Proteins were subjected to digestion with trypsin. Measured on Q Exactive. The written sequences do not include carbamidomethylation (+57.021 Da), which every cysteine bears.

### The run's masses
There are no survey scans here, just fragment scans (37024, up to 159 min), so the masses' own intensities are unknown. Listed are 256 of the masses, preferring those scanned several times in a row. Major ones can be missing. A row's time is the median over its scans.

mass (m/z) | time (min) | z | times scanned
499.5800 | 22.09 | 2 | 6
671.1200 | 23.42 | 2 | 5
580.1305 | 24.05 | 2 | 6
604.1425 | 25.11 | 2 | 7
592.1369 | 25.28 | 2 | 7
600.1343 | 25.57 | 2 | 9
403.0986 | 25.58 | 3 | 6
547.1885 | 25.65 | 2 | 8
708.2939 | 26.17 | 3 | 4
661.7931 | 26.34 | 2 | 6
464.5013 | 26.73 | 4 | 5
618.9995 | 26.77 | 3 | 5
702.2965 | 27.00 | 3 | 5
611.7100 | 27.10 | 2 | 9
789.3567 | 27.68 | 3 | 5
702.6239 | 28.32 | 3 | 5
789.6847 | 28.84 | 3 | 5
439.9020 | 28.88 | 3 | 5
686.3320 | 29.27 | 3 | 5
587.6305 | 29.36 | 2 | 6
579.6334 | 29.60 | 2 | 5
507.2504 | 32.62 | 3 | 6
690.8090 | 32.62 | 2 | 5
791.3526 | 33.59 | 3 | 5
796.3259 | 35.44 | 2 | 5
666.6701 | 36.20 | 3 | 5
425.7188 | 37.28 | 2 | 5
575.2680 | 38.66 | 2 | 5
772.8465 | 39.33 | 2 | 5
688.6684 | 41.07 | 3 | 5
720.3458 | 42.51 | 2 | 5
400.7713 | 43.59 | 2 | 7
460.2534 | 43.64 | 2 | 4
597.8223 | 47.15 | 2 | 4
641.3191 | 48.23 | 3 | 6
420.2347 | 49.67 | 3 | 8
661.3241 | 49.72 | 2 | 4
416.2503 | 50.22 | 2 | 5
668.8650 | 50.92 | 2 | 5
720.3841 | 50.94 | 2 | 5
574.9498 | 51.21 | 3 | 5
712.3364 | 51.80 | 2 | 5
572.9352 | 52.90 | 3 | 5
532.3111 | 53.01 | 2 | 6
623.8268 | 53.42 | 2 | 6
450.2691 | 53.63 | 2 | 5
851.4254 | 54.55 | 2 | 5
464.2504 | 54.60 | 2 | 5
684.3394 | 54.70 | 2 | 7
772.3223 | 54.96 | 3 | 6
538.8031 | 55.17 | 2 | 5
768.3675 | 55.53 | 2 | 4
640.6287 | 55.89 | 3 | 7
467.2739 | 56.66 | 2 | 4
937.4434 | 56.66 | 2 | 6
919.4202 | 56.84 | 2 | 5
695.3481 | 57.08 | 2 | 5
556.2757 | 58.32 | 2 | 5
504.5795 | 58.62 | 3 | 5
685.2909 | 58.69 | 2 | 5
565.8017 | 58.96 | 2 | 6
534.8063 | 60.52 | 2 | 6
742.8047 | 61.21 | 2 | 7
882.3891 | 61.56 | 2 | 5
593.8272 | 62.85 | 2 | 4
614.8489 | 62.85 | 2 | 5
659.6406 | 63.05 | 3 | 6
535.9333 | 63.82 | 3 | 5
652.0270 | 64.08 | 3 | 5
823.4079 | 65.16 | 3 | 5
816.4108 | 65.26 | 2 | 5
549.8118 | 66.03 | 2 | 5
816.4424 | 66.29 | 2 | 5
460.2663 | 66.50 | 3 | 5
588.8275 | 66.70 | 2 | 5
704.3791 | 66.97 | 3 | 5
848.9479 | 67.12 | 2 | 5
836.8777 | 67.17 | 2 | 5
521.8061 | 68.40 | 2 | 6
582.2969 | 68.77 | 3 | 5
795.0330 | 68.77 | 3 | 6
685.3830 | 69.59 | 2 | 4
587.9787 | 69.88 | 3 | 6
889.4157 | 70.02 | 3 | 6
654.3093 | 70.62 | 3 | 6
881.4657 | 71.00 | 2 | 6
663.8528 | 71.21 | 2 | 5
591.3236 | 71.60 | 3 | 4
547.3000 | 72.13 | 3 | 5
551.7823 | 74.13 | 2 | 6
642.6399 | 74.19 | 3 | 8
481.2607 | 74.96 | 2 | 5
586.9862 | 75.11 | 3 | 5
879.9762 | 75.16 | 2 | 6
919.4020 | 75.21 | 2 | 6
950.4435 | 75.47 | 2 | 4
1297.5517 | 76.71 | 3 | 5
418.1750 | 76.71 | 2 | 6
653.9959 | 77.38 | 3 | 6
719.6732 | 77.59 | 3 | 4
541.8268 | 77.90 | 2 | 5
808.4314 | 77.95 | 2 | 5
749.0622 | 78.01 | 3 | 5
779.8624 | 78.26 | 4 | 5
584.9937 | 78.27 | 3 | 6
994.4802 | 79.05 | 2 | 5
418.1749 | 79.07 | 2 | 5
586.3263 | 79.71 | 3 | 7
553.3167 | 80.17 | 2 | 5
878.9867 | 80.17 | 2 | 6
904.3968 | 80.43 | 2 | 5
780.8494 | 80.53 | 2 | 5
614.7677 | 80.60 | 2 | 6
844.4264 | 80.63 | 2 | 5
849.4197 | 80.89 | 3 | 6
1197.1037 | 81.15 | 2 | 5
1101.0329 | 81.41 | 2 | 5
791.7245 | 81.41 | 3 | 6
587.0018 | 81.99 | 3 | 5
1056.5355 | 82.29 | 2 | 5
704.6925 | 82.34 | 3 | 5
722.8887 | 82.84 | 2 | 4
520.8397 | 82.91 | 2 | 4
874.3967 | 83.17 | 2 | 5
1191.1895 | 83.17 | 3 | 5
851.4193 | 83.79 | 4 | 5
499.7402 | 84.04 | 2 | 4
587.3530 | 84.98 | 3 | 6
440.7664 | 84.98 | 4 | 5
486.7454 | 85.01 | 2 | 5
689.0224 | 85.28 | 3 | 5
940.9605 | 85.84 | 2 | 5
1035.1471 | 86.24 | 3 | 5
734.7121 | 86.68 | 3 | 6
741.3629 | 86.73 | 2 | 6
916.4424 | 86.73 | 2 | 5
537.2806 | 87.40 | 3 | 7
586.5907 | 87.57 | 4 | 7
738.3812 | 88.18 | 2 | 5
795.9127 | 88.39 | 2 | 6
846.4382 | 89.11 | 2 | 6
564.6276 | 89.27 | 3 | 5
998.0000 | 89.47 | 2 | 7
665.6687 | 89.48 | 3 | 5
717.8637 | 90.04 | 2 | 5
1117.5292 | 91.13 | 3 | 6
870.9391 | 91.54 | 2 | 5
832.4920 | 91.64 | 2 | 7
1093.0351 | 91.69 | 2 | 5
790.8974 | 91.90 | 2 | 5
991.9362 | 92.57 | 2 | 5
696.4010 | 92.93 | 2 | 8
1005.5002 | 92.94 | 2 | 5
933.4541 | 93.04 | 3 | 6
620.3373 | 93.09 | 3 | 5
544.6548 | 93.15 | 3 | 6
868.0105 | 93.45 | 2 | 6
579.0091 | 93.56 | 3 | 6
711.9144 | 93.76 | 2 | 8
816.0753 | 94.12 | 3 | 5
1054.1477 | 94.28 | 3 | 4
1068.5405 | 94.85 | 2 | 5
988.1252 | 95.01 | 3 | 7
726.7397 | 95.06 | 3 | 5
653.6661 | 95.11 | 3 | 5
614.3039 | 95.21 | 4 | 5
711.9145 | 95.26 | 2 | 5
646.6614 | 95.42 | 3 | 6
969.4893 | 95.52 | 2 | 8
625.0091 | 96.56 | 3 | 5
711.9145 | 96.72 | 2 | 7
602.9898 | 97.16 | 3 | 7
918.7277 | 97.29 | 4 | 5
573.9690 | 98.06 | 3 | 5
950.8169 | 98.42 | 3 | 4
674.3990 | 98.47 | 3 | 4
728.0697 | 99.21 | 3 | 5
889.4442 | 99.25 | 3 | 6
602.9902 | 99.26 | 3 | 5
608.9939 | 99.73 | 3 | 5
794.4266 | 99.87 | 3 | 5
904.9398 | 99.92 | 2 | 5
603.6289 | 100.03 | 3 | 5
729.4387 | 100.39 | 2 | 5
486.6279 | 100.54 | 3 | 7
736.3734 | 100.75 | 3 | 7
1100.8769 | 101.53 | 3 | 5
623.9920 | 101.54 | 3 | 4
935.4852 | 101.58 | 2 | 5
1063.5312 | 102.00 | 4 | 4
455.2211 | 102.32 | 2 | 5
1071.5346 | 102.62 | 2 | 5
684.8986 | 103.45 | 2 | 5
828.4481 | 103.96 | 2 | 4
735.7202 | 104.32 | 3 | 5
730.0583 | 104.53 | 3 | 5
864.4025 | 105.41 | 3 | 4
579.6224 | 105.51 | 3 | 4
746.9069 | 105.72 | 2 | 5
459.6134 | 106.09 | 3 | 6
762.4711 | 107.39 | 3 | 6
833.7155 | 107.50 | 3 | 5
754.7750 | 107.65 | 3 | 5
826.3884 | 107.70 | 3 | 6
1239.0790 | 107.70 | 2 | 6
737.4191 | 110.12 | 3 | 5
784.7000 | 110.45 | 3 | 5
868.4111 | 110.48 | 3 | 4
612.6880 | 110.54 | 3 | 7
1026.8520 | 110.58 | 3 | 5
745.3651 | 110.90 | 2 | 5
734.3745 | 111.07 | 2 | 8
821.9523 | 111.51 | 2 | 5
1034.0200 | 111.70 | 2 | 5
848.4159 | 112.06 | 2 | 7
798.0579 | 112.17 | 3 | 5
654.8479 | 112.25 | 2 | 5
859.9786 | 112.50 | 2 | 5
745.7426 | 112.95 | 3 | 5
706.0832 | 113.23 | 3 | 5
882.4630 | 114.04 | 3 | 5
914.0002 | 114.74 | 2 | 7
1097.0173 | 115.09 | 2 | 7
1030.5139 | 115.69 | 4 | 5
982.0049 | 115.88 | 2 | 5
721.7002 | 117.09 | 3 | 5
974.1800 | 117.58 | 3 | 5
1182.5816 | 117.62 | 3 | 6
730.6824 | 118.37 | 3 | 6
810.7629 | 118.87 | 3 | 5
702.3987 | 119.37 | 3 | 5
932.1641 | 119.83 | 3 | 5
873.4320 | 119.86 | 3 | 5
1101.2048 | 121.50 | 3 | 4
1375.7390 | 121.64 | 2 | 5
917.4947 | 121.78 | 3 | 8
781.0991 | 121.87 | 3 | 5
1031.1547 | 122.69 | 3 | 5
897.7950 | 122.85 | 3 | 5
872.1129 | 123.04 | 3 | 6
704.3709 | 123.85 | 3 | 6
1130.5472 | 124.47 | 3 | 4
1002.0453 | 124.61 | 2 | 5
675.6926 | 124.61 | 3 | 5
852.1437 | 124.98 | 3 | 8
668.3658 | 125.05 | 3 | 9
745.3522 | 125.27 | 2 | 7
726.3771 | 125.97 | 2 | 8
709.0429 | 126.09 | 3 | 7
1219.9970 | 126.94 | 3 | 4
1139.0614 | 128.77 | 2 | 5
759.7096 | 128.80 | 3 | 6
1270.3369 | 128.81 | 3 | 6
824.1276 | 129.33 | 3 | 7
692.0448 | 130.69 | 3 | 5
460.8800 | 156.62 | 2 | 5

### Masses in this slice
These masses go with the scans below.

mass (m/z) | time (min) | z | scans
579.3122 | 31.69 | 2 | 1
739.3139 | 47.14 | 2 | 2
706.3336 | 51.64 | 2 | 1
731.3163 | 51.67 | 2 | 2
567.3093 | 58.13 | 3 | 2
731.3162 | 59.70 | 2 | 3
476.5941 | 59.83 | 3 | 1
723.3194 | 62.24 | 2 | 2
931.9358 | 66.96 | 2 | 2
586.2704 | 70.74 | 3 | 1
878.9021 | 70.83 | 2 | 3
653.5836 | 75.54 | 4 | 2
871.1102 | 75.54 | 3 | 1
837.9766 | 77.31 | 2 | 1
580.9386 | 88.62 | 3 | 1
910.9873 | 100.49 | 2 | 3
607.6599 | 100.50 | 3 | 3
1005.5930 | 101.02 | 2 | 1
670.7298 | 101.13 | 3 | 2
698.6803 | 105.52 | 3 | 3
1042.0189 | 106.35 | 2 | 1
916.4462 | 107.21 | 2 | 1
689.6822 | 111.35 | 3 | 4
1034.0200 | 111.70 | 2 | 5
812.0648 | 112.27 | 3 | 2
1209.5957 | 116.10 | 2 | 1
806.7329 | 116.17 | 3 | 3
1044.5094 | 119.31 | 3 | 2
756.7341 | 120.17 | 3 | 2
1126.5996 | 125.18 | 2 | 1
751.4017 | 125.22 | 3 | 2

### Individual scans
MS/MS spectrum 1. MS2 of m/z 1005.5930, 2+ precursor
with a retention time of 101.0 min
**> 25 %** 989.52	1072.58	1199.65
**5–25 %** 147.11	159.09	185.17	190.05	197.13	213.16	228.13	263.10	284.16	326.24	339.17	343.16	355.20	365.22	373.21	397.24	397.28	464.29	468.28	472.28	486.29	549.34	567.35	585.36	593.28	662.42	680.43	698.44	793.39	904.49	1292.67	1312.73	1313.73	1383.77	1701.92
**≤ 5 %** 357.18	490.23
Ion assignments:
y1+ +K	147.11
y5+	593.28
y7+ +SL	793.39
y9+ +PV	989.52
y11+ +PI	1199.65
y12+ +I	1312.73
y13+ +A	1383.77
b2+ +VL	213.16
b3+ +L	326.24
b7+	698.44
b7-H2O+	680.43
a2+	185.17
int(PV)	197.13
int(PVS)	284.16
int(STLA)	373.21
int(IPVS)	397.24
First choice: VLLSTLAIPIPVSLSETEK
Estimated probability: 0.99

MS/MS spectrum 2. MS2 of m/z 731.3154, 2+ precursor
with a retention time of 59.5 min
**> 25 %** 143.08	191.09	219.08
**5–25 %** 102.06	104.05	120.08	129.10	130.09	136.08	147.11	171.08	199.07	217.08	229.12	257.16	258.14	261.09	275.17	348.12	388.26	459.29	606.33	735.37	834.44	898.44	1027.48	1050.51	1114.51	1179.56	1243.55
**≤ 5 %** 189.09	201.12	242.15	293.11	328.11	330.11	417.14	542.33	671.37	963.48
Ion assignments:
y1+ +K	147.11
y2+ +Q	275.17
y3+ +L	388.26
y4+ +A	459.29
y5+ +M(ox)	606.33
y6+ +E	735.37
y7+ +Y	898.44
y8+ +E	1027.48
y9+ +S	1114.51
y10+ +E	1243.55
b2+ +SM	219.08
b3+ +E	348.12
y1-H2O+	129.10
y1-NH3+	130.09
y2-H2O+	257.16
y2-NH3+	258.14
y5-CH4SO+	542.33
y6-CH4SO+	671.37
y7-CH4SO+	834.44
y8-CH4SO+	963.48
y9-CH4SO+	1050.51
y10-CH4SO+	1179.56
b3-H2O+	330.11
b4-H2O+	417.14
a2+	191.09
int(ES-CO)	189.09
int(ES-H2O)	199.07
int(ES)	217.08
int(LQ)	242.15
int(ME)	261.09
int(EY)	293.11
imm(E)	102.06
imm(M)	104.05
imm(Y)	136.08
First choice: SMESEYEM(ox)ALQK
Estimated probability: 0.99

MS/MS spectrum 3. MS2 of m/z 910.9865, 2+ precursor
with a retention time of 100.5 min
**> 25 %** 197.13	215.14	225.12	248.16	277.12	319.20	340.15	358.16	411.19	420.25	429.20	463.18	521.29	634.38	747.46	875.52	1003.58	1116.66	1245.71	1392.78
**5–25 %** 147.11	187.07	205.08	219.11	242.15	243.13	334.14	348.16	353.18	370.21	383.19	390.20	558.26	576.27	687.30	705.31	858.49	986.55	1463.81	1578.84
Ion assignments:
y1+ +K	147.11
y2+ +T	248.16
y3+ +A	319.20
y4+ +T	420.25
y5+ +T	521.29
y6+ +L	634.38
y7+ +I	747.46
y8+ +Q	875.52
y9+ +Q	1003.58
y10+ +L	1116.66
y11+ +E	1245.71
y12+ +F	1392.78
y13+ +A	1463.81
y14+ +D	1578.84
b2+ +EI	243.13
b3+ +D	358.16
b4+ +A	429.20
b5+ +F	576.27
b6+ +E	705.31
y8-NH3+	858.49
y9-NH3+	986.55
b2-H2O+	225.12
b3-H2O+	340.15
b4-H2O+	411.19
b5-H2O+	558.26
b6-H2O+	687.30
a2+	215.14
int(DA)	187.07
int(AF)	219.11
int(LQ)	242.15
int(FE)	277.12
int(DAF)	334.14
int(AFE)	348.16
int(LQQ)	370.21
int(FEL)	390.20
int(DAFE)	463.18
First choice: EIDAFELQQILTTATK
Estimated probability: 0.99

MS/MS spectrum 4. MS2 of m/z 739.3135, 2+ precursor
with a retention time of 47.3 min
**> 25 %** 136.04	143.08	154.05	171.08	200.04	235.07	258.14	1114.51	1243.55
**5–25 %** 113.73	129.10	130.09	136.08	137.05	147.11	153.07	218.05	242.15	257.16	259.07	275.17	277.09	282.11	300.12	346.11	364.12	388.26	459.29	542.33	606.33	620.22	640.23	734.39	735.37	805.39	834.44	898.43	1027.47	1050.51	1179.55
Against scan 2, the neutral mass is about 16.00 Da heavier. The peaks in common include scan 2's y3+, y4+, y5+, y6+, y7+, y8+, y9+ and y10+. Moved by the same mass: that scan's b2+ to 235.07, b3+ to 364.12.
Ion assignments:
y1+ +K	147.11
y2+ +Q	275.17
y3+ +L	388.26
y4+ +A	459.29
y5+ +M(ox)	606.33
y6+ +E	735.37
y7+ +Y	898.43
y8+ +E	1027.47
y9+ +S	1114.51
y10+ +E	1243.55
b2+ +SM(ox)	235.07
b3+ +E	364.12
y1-H2O+	129.10
y1-NH3+	130.09
y2-H2O+	257.16
y2-NH3+	258.14
y5-CH4SO+	542.33
y7-CH4SO+	834.44
y9-CH4SO+	1050.51
y10-CH4SO+	1179.55
b2-CH4SO+	171.08
b3-CH4SO+	300.12
b3-H2O+	346.11
int(LQ)	242.15
int(M(ox)E-H2O)	259.07
int(M(ox)E)	277.09
imm(Y)	136.08
First choice: SM(ox)ESEYEM(ox)ALQK
Estimated probability: 0.99

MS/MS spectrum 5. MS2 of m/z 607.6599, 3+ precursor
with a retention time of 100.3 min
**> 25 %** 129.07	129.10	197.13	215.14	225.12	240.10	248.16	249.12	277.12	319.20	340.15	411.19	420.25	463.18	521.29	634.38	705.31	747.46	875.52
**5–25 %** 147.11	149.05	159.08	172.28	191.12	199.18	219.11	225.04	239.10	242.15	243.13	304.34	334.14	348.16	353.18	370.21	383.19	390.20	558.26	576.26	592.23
Same neutral mass as scan 3, at another charge and at about the same time. Shared peaks include scan 3's y1+, y2+, y3+, y4+, y5+, y6+, y7+ and y8+.
Ion assignments:
y1+ +K	147.11
y2+ +T	248.16
y3+ +A	319.20
y4+ +T	420.25
y5+ +T	521.29
y6+ +L	634.38
y7+ +I	747.46
y8+ +Q	875.52
b2+ +EI	243.13
b5+ +DAF	576.26
b6+ +E	705.31
y1-H2O+	129.10
b2-H2O+	225.12
b3-H2O+	340.15
b4-H2O+	411.19
b5-H2O+	558.26
a2+	215.14
int(AF-CO)	191.12
int(AF)	219.11
int(LQ)	242.15
int(FE-CO)	249.12
int(FE)	277.12
int(DAF)	334.14
int(AFE)	348.16
int(LQQ)	370.21
int(FEL)	390.20
int(DAFE)	463.18
First choice: EIDAFELQQILTTATK
Estimated probability: 0.99

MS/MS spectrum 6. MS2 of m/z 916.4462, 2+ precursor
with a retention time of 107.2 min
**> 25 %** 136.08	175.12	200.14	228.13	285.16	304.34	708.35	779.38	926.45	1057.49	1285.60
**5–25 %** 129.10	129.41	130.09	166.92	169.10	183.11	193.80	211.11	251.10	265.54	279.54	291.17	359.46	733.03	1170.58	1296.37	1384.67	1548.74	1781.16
Ion assignments:
y1+ +R	175.12
y5+	708.35
y6+ +A	779.38
y7+ +F	926.45
y8+ +M	1057.49
y9+ +I	1170.58
y10+ +D	1285.60
y11+ +V	1384.67
b2+ +NL	228.13
b3+ +G	285.16
b2-NH3+	211.11
a2+	200.14
int(AP)	169.10
int(SY)	251.10
imm(Y)	136.08
First choice: NLGYVDIMFAPWSYR
Estimated probability: 0.99

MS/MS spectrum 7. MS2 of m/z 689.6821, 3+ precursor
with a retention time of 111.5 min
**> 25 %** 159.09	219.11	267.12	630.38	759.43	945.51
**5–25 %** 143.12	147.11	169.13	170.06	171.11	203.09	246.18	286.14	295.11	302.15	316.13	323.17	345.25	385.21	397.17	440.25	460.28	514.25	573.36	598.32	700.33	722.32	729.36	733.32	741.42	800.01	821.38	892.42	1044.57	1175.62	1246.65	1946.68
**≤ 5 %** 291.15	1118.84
Ion assignments:
y1+ +K	147.11
y2+ +V	246.18
y3+ +V	345.25
y4+ +D	460.28
y5+ +L	573.36
y6+ +G	630.38
y7+ +E	759.43
y8+ +W	945.51
y9+ +V	1044.57
y10+ +M	1175.62
y11+ +A	1246.65
b2+ +YM	295.11
b7+	722.32
b8+ +V	821.38
b9+ +A	892.42
y7-H2O+	741.42
a2+	267.12
int(VA-CO)	143.12
int(VA)	171.11
int(AM)	203.09
int(GLD)	286.14
int(VAM)	302.15
int(WE)	316.13
int(GLDV)	385.21
imm(W)	159.09
First choice: YMSSGPVVAMVWEGLDVVK
Estimated probability: 0.99

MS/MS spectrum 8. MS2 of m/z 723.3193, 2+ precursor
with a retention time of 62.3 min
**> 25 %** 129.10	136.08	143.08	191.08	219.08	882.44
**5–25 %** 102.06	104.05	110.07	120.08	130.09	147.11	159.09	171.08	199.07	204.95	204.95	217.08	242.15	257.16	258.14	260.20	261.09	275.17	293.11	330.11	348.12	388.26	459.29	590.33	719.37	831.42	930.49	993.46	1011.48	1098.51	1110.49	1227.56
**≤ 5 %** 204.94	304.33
Against scan 2, this peptide measures about 15.99 Da lighter. Recurring here: that scan's b2+, b3+, y1+, y2+, y3+ and y4+. Moved by the same mass: scan 2's y5+ to 590.33, y6+ to 719.37, y7+ to 882.44, y8+ to 1011.48, y9+ to 1098.51.
Ion assignments:
y1+ +K	147.11
y2+ +Q	275.17
y3+ +L	388.26
y4+ +A	459.29
y5+ +M	590.33
y6+ +E	719.37
y7+ +Y	882.44
y8+ +E	1011.48
y9+ +S	1098.51
y10+ +E	1227.56
b2+ +SM	219.08
b3+ +E	348.12
y1-H2O+	129.10
y1-NH3+	130.09
y2-H2O+	257.16
y2-NH3+	258.14
y8-H2O+	993.46
b3-H2O+	330.11
a2+	191.08
int(ES-H2O)	199.07
int(ES)	217.08
int(LQ)	242.15
int(ME)	261.09
int(EY)	293.11
imm(E)	102.06
imm(M)	104.05
imm(Y)	136.08
First choice: SMESEYEMALQK
Estimated probability: 0.99

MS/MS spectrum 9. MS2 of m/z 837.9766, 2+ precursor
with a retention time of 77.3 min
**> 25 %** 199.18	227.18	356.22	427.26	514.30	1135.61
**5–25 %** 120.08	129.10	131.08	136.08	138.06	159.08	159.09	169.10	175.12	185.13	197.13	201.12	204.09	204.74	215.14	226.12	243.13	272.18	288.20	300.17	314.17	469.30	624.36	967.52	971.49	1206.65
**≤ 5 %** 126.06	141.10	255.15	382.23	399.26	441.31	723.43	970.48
Ion assignments:
y1+ +R	175.12
y2+ +I	288.20
y4+ +PE	514.30
y8+	967.52
y10+ +PA	1135.61
y11+ +A	1206.65
b2+ +II	227.18
b3+ +E	356.22
b4+ +I	469.30
a2+	199.18
a4+	441.31
int(AP-CO)	141.10
int(AP)	169.10
int(IA)	185.13
int(IE-CO)	215.14
int(PQ)	226.12
int(IE)	243.13
int(EIA)	314.17
int(IEIA)	427.26
First choice: IIEIAPAPQLDPEIR
Estimated probability: 0.99

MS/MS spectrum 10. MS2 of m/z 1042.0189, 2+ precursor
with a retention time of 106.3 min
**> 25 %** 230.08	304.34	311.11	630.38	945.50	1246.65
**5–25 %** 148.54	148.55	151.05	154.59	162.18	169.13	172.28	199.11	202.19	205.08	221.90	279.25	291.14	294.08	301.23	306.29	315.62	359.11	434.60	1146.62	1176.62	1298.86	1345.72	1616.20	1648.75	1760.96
Compared with scan 7, this peptide measures about 16.00 Da heavier. Recurring here: that scan's y6+, y8+ and y11+. Shifted by that mass: that scan's b2+ to 311.11.
Ion assignments:
y6+	630.38
y8+ +WE	945.50
y11+ +AMV	1246.65
y12+ +V	1345.72
b2+ +YM(ox)	311.11
First choice: YM(ox)SSGPVVAMVWEGLDVVK
Estimated probability: 0.90

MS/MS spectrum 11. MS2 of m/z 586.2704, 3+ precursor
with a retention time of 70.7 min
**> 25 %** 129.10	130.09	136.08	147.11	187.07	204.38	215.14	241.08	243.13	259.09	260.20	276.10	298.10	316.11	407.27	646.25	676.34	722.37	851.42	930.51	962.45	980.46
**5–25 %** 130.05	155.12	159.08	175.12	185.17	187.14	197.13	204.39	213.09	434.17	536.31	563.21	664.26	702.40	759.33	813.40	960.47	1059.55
Ion assignments:
y1+ +K	147.11
y2+ +L	260.20
y3+ +F	407.27
y4+ +E	536.31
y6+ +GE	722.37
y7+ +E	851.42
y8+ +E	980.46
b2+ +GT	159.08
b4+ +M(ox)Q	434.17
b5+ +E	563.21
b6+ +T	664.26
y1-H2O+	129.10
y1-NH3+	130.09
y8-H2O+	962.45
b6-H2O+	646.25
b7-H2O+	759.33
int(EEG-H2O)	298.10
int(EEG)	316.11
First choice: GTM(ox)QETIEEGEEFLK
Estimated probability: 0.99

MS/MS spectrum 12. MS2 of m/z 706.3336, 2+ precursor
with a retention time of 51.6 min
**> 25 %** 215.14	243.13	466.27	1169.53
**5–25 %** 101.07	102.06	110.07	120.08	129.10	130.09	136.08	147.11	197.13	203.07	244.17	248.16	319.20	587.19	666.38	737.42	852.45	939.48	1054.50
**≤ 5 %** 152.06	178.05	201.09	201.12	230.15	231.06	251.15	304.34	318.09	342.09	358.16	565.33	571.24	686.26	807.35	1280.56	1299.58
Ion assignments:
y1+ +K	147.11
y2+ +T	248.16
y3+ +A	319.20
y4+ +F	466.27
y5+ +V	565.33
y6+ +T	666.38
y7+ +A	737.42
y8+ +D	852.45
y9+ +S	939.48
y10+ +D	1054.50
y11+ +D	1169.53
b2+ +LE	243.13
b3+ +D	358.16
y1-H2O+	129.10
y1-NH3+	130.09
y2-H2O+	230.15
y12-H2O+	1280.56
a2+	215.14
int(TV)	201.12
int(DS)	203.07
int(DD)	231.06
int(DDS)	318.09
imm(E)	102.06
imm(F)	120.08
First choice: LEDDSDATVFATK
Estimated probability: 0.99

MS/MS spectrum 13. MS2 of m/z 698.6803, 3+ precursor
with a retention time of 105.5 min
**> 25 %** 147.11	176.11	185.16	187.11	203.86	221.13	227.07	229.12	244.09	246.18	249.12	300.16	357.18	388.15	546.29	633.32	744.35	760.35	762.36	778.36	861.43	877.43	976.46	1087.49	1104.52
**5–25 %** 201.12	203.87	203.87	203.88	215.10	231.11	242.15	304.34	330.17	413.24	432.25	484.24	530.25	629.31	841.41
Ion assignments:
y1+ +K	147.11
y2+ +V	246.18
y4+ +AD	432.25
y5+ +N	546.29
y6+ +S	633.32
y7+ +E	762.36
y8+ +V	861.43
y9+ +D	976.46
y10+ +Q	1104.52
b2+ +FT	249.12
b7+	778.36
b8+ +V	877.43
y7-H2O+	744.35
y10-NH3+	1087.49
b2-H2O+	231.11
b7-H2O+	760.35
a2+	221.13
int(DV-CO)	187.11
int(DL-CO)	201.12
int(DV)	215.10
int(DL)	229.12
int(IQ)	242.15
int(QD)	244.09
int(DLA)	300.16
int(TDL)	330.17
int(IQD)	357.18
int(SNAD)	388.15
int(LAEV)	413.24
First choice: FTTDLAEVIQDVESNADVK
Estimated probability: 0.99

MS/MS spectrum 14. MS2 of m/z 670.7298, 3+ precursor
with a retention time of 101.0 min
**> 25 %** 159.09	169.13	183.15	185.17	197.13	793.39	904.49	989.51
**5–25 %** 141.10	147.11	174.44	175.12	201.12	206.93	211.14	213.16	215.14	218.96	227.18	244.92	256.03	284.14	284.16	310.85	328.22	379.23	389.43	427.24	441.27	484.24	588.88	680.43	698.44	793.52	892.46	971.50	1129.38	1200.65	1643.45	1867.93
The same neutral mass as scan 1, in a different charge state and at about the same time. Shared peaks include that scan's b2+, b7+, y1+, y7+ and y9+.
Ion assignments:
y1+ +K	147.11
y7+	793.39
y8+ +V	892.46
y9+ +P	989.51
b2+ +VL	213.16
b7+	698.44
y9-H2O+	971.50
b7-H2O+	680.43
b8-H2O+	793.52
a2+	185.17
int(PVS)	284.16
First choice: VLLSTLAIPIPVSLSETEK
Estimated probability: 0.90

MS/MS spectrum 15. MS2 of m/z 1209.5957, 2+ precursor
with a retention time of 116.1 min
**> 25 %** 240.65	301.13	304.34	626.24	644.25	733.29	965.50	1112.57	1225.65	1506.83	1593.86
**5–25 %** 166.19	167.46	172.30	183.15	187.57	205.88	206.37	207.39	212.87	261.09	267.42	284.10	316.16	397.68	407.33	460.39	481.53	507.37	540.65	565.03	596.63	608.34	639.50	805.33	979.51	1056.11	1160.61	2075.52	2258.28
Ion assignments:
y5+	608.34
y9+	965.50
y10+ +F	1112.57
y11+ +L	1225.65
y14+ +PIA	1506.83
y15+ +S	1593.86
b2+ +EM	261.09
b5-H2O+	644.25
First choice: EMWNTYSPIALFASAQNFVTK
Estimated probability: 0.90

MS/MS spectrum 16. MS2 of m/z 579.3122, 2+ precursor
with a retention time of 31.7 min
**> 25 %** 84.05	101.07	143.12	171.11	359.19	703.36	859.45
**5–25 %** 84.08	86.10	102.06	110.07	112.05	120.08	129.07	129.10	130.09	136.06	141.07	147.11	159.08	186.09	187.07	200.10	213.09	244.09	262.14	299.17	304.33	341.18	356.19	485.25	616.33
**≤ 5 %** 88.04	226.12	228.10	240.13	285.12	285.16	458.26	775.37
Ion assignments:
y1+ +K	147.11
y2+ +D	262.14
y3+ +P	359.19
y4+ +V	458.26
y6+ +GT	616.33
y7+ +S	703.36
y9+ +GV	859.45
b2+ +VA	171.11
b3+ +Q	299.17
b4+ +G	356.19
y1-H2O+	129.10
y1-NH3+	130.09
y3-H2O+	341.18
y10-H2O++	485.25
a2+	143.12
int(GT-H2O)	141.07
int(GT)	159.08
int(QG)	186.09
int(AQ)	200.10
int(PD)	213.09
int(QGV)	285.16
imm(Q-NH3)	84.05
imm(K-NH3)	84.08
imm(D)	88.04
imm(Q)	101.07
First choice: VAQGVSGTVPDK
Estimated probability: 0.99

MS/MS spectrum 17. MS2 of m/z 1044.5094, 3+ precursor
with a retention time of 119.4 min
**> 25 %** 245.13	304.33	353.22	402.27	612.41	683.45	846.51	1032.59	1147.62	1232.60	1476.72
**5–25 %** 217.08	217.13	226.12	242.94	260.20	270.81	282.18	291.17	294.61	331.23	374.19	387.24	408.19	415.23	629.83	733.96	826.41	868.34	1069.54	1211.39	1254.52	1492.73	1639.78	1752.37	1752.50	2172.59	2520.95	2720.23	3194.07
Ion assignments:
y2+ +LK	260.20
y3+ +A	331.23
y4+ +A	402.27
y6+ +PI	612.41
y7+ +A	683.45
y8+ +Y	846.51
y9+ +W	1032.59
y10+ +D	1147.62
y13+ +SEE	1492.73
b9+	1069.54
b10+ +Y	1232.60
b12+ +PF	1476.72
b13+ +Y	1639.78
y11-H2O++	629.83
b2-H2O+	226.12
int(SE)	217.08
int(PF-CO)	217.13
int(PF)	245.13
int(API)	282.18
int(APIA)	353.22
int(FYP)	408.19
int(PGFL)	415.23
First choice: DKPGFLTYFYPFYSEEDWYAPIAALK
Estimated probability: 0.90

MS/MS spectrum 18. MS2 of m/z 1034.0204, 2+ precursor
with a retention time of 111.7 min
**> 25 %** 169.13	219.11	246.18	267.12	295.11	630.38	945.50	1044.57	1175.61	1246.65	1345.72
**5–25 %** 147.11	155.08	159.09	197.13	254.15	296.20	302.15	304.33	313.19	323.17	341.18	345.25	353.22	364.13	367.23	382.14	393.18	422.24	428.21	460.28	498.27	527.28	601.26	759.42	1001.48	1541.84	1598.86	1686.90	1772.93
Same neutral mass as scan 7, in a different charge state and at about the same time. The peaks in common include that scan's y3+, y4+, y6+, y7+, y8+, y9+, y10+ and y11+.
Ion assignments:
y1+ +K	147.11
y2+ +V	246.18
y3+ +V	345.25
y4+ +D	460.28
y6+ +GL	630.38
y7+ +E	759.42
y8+ +W	945.50
y9+ +V	1044.57
y10+ +M	1175.61
y11+ +A	1246.65
y12+ +V	1345.72
y14+ +PV	1541.84
y15+ +G	1598.86
y17+ +SS	1772.93
b2+ +YM	295.11
b3+ +S	382.14
b3-H2O+	364.13
a2+	267.12
int(GP)	155.08
int(PV-CO)	169.13
int(PV)	197.13
int(GPV)	254.15
int(PVV)	296.20
int(VAM)	302.15
int(SGPV)	341.18
int(GPVV)	353.22
int(PVVA)	367.23
int(PVVAM)	498.27
imm(W)	159.09
First choice: YMSSGPVVAMVWEGLDVVK
Estimated probability: 0.99

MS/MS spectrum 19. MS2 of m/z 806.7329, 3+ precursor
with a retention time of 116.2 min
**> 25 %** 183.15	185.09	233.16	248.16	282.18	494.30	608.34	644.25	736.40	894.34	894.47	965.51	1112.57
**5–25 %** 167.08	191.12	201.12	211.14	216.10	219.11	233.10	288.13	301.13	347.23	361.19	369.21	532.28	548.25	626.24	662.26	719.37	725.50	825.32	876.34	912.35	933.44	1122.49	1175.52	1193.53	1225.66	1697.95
The same neutral mass as scan 15, in a different charge state and at about the same time. Recurring here: that scan's y5+, y9+, y10+ and y11+.
Ion assignments:
y2+ +TK	248.16
y3+ +V	347.23
y4+ +F	494.30
y5+ +N	608.34
y6+ +Q	736.40
y8+ +SA	894.47
y9+ +A	965.51
y10+ +F	1112.57
y11+ +L	1225.66
b5+	662.26
b6+ +Y	825.32
b7+ +S	912.35
b9+ +PI	1122.49
b10+ +A	1193.53
y6-NH3+	719.37
b5-H2O+	644.25
b7-H2O+	894.34
b10-H2O+	1175.52
a2+	233.10
int(SP-H2O)	167.08
int(PI-CO)	183.15
int(SP)	185.09
int(FA-CO)	191.12
int(VT)	201.12
int(PI)	211.14
int(NT)	216.10
int(FA)	219.11
int(PIA)	282.18
int(WN)	301.13
int(NFV)	361.19
int(SPIA)	369.21
First choice: EMWNTYSPIALFASAQNFVTK
Estimated probability: 0.99

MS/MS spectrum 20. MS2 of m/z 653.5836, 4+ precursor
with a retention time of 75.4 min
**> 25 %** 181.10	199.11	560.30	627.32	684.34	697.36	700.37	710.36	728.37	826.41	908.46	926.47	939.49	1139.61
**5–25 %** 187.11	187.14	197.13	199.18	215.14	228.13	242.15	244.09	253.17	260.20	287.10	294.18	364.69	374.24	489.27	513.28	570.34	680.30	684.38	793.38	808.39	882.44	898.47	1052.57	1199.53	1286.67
Ion assignments:
y2+ +IK	260.20
y3+ +N	374.24
y4+ +D	489.27
y5+ +A	560.30
y6+ +H	697.36
y7+ +E	826.41
y8+ +I	939.49
y9+ +I	1052.57
y10+ +S	1139.61
y11+ +F	1286.67
b4+	513.28
b5+ +N	627.32
b6+ +T	728.37
b6++	364.69
b8+ +PT	926.47
b2-NH3+	253.17
b6-H2O+	710.36
b7-NH3+	808.39
b8-H2O+	908.46
a6+	700.37
a8+	898.47
int(TP-H2O)	181.10
int(TL-CO)	187.14
int(TL-H2O)	197.13
int(TP)	199.11
int(TL)	215.14
int(LN)	228.13
int(NE)	244.09
int(NGD)	287.10
First choice: LRNENTPTLNGDFSIIEHADNIK
Estimated probability: 0.99

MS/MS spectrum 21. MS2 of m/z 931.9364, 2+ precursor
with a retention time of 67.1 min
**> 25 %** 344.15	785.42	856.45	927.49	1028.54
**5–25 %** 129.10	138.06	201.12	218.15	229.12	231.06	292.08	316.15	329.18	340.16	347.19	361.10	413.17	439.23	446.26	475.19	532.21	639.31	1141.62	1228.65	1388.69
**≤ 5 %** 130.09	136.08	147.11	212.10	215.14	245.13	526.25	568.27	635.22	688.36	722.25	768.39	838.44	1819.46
Ion assignments: none made
First choice: unknown

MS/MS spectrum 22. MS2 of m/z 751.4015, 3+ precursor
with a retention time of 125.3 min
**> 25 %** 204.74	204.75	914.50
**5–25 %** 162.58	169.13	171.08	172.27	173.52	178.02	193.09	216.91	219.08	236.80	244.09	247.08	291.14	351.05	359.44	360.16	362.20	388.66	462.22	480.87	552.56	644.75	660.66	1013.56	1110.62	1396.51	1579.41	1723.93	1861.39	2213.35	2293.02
Ion assignments:
y4+	362.20
y8+	914.50
y9+ +V	1013.56
y10+ +P	1110.62
b2+ +DM	247.08
b3+ +L	360.16
a2+	219.08
First choice: DMLINEEILAPVYYIIGGTK
Estimated probability: 0.90

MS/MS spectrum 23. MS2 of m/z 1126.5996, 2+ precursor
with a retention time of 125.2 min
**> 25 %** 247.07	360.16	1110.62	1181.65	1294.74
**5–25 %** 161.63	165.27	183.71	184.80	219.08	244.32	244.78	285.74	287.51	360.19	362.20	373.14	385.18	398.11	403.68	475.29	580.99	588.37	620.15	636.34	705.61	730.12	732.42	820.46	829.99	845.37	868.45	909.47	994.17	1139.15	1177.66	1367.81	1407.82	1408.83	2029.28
The same neutral mass as scan 22, in a different charge state and at about the same time. Shared peaks include that scan's b2+, b3+, y4+ and y10+.
Ion assignments:
y4+	362.20
y5+ +I	475.29
y6+ +I	588.37
y10+	1110.62
y11+ +A	1181.65
y12+ +L	1294.74
y13+ +I	1407.82
b2+ +DM	247.07
b3+ +L	360.16
b7+	845.37
a2+	219.08
int(PVY)	360.19
int(NEE)	373.14
int(PVYYI)	636.34
y13+ M+1	1408.83
First choice: DMLINEEILAPVYYIIGGTK
Estimated probability: 0.90

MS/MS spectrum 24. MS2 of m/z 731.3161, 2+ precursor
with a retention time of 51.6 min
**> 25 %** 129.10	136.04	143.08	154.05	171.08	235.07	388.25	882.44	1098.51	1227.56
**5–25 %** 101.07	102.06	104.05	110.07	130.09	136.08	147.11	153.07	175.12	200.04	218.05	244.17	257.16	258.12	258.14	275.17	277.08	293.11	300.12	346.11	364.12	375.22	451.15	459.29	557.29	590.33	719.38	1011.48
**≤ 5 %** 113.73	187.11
The same precursor as scan 2, but 8 min earlier. A modification may sit on another residue here, which would move the fragments between the two sites. The peaks in common include scan 2's y1+, y2+, y3+ and y4+.
Ion assignments:
y1+ +K	147.11
y2+ +Q	275.17
y3+ +L	388.25
y4+ +A	459.29
y5+ +M	590.33
y6+ +E	719.38
y7+ +Y	882.44
y8+ +E	1011.48
y9+ +S	1098.51
y10+ +E	1227.56
b2+ +SM(ox)	235.07
b3+ +E	364.12
b4+ +S	451.15
y1-H2O+	129.10
y1-NH3+	130.09
y2-H2O+	257.16
y2-NH3+	258.14
b2-CH4SO+	171.08
b3-CH4SO+	300.12
b3-H2O+	346.11
int(M(ox)E)	277.08
int(EY)	293.11
imm(Q)	101.07
imm(E)	102.06
imm(M)	104.05
imm(Y)	136.08
First choice: SM(ox)ESEYEMALQK
Estimated probability: 0.99

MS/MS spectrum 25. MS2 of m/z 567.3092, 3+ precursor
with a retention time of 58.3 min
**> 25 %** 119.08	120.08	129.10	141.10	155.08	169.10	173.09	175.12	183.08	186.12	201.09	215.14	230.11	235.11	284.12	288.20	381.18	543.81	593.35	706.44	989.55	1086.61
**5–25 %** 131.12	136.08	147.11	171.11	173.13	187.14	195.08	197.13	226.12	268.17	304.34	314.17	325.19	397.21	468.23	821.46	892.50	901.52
Ion assignments:
y1+ +R	175.12
y2+ +L	288.20
y5+ +PHA	593.35
y6+ +L	706.44
y7+ +D	821.46
y8+ +A	892.50
y9+ +P	989.55
y10+ +P	1086.61
y10++	543.81
b2+ +EA	201.09
b3+ +I	314.17
b2-H2O+	183.08
b4-H2O+	397.21
a2+	173.09
int(AP-CO)	141.10
int(AP)	169.10
int(IT-CO)	187.14
int(IT-H2O)	197.13
int(IT)	215.14
int(TQ)	230.11
int(PAD)	284.12
int(PPAD)	381.18
First choice: EAITQAPPADLPHALR
Estimated probability: 0.99

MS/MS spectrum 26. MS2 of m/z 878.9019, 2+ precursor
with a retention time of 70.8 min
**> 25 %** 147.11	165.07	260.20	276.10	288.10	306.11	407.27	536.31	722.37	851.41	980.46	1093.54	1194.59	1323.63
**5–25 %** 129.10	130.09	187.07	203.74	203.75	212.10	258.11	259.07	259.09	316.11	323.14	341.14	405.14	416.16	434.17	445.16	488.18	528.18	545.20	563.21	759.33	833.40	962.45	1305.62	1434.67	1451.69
The same neutral mass as scan 11, at another charge and at about the same time. The peaks in common include that scan's b5+, y1+, y2+, y3+, y4+, y6+, y7+ and y8+.
Ion assignments:
y1+ +K	147.11
y2+ +L	260.20
y3+ +F	407.27
y4+ +E	536.31
y6+ +GE	722.37
y7+ +E	851.41
y8+ +E	980.46
y9+ +I	1093.54
y10+ +T	1194.59
y11+ +E	1323.63
y12+ +Q	1451.69
b3+ +GTM(ox)	306.11
b4+ +Q	434.17
b5+ +E	563.21
y1-H2O+	129.10
y1-NH3+	130.09
y7-H2O+	833.40
y8-H2O+	962.45
y11-H2O+	1305.62
y12-NH3+	1434.67
b3-H2O+	288.10
b4-H2O+	416.16
b5-H2O+	545.20
b7-H2O+	759.33
int(EG)	187.07
int(QE)	258.11
int(EE)	259.09
int(M(ox)Q)	276.10
int(EEG)	316.11
int(M(ox)QE)	405.14
int(EEGE)	445.16
First choice: GTM(ox)QETIEEGEEFLK
Estimated probability: 0.99

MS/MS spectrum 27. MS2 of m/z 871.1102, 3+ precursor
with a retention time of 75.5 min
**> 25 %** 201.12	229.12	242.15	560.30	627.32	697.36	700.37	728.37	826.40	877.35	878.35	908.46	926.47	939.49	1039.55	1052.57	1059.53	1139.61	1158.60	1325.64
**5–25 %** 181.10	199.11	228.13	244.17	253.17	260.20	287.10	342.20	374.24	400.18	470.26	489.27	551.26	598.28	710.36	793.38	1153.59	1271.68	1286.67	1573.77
Same neutral mass as scan 20, in a different charge state and at about the same time. The peaks in common include scan 20's y4+, y5+, y6+, y7+, y8+, y9+, y10+ and y11+.
Ion assignments:
y2+ +IK	260.20
y3+ +N	374.24
y4+ +D	489.27
y5+ +A	560.30
y6+ +H	697.36
y7+ +E	826.40
y8+ +I	939.49
y9+ +I	1052.57
y10+ +S	1139.61
y11+ +F	1286.67
b5+	627.32
b6+ +T	728.37
b8+ +PT	926.47
b9+ +L	1039.55
b10+ +N	1153.59
b12+ +GD	1325.64
b2-NH3+	253.17
b6-H2O+	710.36
b8-H2O+	908.46
a6+	700.37
int(TP-H2O)	181.10
int(TP)	199.11
int(SI)	201.12
int(LN)	228.13
int(NGD)	287.10
int(LNGD)	400.18
int(PTLNGD)	598.28
First choice: LRNENTPTLNGDFSIIEHADNIK
Estimated probability: 0.99

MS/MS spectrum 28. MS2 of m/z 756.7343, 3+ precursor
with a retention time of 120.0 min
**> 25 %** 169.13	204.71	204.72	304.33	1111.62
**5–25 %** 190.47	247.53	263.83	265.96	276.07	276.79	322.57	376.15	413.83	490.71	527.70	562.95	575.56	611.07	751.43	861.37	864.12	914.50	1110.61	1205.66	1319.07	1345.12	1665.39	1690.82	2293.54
Against scan 23, the neutral mass is about 16.00 Da heavier. The peaks in common include that scan's y10+. Moved by the same mass: that scan's b3+ to 376.15, b7+ to 861.37.
Ion assignments:
y7+	751.43
y8+ +Y	914.50
y10+ +PV	1110.61
b3+ +DM(ox)L	376.15
b7+	861.37
First choice: DM(ox)LINEEILAPVYYIIGGTK
Estimated probability: 0.90

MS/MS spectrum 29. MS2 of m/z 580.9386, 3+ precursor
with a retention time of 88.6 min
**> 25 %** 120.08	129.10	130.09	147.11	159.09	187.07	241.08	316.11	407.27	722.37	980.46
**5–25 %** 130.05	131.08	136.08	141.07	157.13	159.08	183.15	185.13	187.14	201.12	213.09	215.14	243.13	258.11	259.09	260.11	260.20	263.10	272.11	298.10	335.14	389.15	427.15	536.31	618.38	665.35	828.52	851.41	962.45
Against scan 26, this peptide measures about 16.00 Da lighter. The peaks in common include scan 26's y1+, y2+, y3+, y4+, y6+, y7+ and y8+.
Ion assignments:
y1+ +K	147.11
y2+ +L	260.20
y3+ +F	407.27
y4+ +E	536.31
y5+ +E	665.35
y6+ +G	722.37
y7+ +E	851.41
y8+ +E	980.46
b2+ +GT	159.08
y1-H2O+	129.10
y1-NH3+	130.09
y8-H2O+	962.45
b2-H2O+	141.07
b3-H2O+	272.11
a2+	131.08
int(EG)	187.07
int(TI-CO)	187.14
int(TI)	215.14
int(EE-H2O)	241.08
int(IE)	243.13
int(QE)	258.11
int(EE)	259.09
int(MQ)	260.11
int(EEG-H2O)	298.10
int(EEG)	316.11
int(MQE)	389.15
imm(F)	120.08
First choice: GTMQETIEEGEEFLK
Estimated probability: 0.99

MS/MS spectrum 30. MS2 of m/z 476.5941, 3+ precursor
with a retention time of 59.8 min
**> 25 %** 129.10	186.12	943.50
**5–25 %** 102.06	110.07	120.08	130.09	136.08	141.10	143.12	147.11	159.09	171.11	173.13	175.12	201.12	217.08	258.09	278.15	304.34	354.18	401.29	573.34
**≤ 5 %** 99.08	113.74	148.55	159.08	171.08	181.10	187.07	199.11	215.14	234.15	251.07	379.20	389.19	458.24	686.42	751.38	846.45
Ion assignments:
y1+ +R	175.12
y3+ +II	401.29
y5+ +GD	573.34
y6+ +I	686.42
y7+ +C	846.45
y8+ +P	943.50
b2+ +LG	171.11
a2+	143.12
imm(E)	102.06
First choice: LGEGKPCIGDIIR
Estimated probability: 0.98

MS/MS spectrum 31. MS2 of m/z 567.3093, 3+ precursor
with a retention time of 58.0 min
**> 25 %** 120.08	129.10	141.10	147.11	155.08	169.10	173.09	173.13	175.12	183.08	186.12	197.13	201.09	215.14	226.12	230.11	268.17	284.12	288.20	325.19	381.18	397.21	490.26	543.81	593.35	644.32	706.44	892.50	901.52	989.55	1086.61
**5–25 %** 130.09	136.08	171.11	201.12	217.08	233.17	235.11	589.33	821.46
Same precursor as scan 25 and at about the same time. Recurring here: scan 25's y2+, y5+, y6+, y7+, y8+, y9+, y10+ and y10++.
Ion assignments:
y1+ +R	175.12
y2+ +L	288.20
y5+ +PHA	593.35
y6+ +L	706.44
y7+ +D	821.46
y8+ +A	892.50
y9+ +P	989.55
y10+ +P	1086.61
y10++	543.81
b2+ +EA	201.09
b2-H2O+	183.08
b4-H2O+	397.21
a2+	173.09
int(PAD)	284.12
int(PPAD)	381.18
First choice: EAITQAPPADLPHALR
Estimated probability: 0.99

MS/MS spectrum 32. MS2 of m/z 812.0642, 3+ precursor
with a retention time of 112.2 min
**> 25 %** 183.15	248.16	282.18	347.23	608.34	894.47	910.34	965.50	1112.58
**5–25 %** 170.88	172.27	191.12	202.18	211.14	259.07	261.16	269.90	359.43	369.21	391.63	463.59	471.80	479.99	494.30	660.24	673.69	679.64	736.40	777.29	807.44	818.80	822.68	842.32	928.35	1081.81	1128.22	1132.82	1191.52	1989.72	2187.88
Relative to scan 19, the neutral mass is about 15.99 Da heavier. Shared peaks include scan 19's y2+, y3+, y4+, y5+, y6+, y8+, y9+ and y10+. Shifted by that mass: scan 19's b7+ to 928.35.
Ion assignments:
y2+ +TK	248.16
y3+ +V	347.23
y4+ +F	494.30
y5+ +N	608.34
y6+ +Q	736.40
y7+ +A	807.44
y8+ +S	894.47
y9+ +A	965.50
y10+ +F	1112.58
b7+	928.35
b2-H2O+	259.07
b5-H2O+	660.24
b7-H2O+	910.34
b10-H2O+	1191.52
int(PI-CO)	183.15
int(PI)	211.14
int(LF)	261.16
int(PIA)	282.18
int(SPIA)	369.21
First choice: EM(ox)WNTYSPIALFASAQNFVTK
Estimated probability: 0.99

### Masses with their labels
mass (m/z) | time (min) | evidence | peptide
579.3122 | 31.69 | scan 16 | VAQGVSGTVPDK
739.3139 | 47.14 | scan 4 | SM(ox)ESEYEM(ox)ALQK
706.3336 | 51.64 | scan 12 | LEDDSDATVFATK
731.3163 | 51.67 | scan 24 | SM(ox)ESEYEMALQK
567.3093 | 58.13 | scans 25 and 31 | EAITQAPPADLPHALR
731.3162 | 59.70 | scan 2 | SMESEYEM(ox)ALQK
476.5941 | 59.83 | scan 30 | LGEGKPCIGDIIR
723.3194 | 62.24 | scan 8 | SMESEYEMALQK
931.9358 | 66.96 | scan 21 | no label
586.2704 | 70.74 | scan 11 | GTM(ox)QETIEEGEEFLK
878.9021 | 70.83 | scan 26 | GTM(ox)QETIEEGEEFLK
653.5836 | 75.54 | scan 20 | LRNENTPTLNGDFSIIEHADNIK
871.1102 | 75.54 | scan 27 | LRNENTPTLNGDFSIIEHADNIK
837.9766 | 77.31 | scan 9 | IIEIAPAPQLDPEIR
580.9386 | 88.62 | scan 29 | GTMQETIEEGEEFLK
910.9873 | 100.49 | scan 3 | EIDAFELQQILTTATK
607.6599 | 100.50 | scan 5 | EIDAFELQQILTTATK
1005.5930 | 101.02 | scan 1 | VLLSTLAIPIPVSLSETEK
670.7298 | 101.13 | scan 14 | VLLSTLAIPIPVSLSETEK
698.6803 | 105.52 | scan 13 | FTTDLAEVIQDVESNADVK
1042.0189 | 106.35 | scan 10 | YM(ox)SSGPVVAMVWEGLDVVK
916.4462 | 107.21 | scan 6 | NLGYVDIMFAPWSYR
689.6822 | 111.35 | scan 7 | YMSSGPVVAMVWEGLDVVK
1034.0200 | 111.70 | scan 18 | YMSSGPVVAMVWEGLDVVK
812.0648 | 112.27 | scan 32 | EM(ox)WNTYSPIALFASAQNFVTK
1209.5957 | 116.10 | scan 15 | EMWNTYSPIALFASAQNFVTK
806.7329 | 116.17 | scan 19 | EMWNTYSPIALFASAQNFVTK
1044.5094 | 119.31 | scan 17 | DKPGFLTYFYPFYSEEDWYAPIAALK
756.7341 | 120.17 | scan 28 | DM(ox)LINEEILAPVYYIIGGTK
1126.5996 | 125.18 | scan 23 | DMLINEEILAPVYYIIGGTK
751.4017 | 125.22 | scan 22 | DMLINEEILAPVYYIIGGTK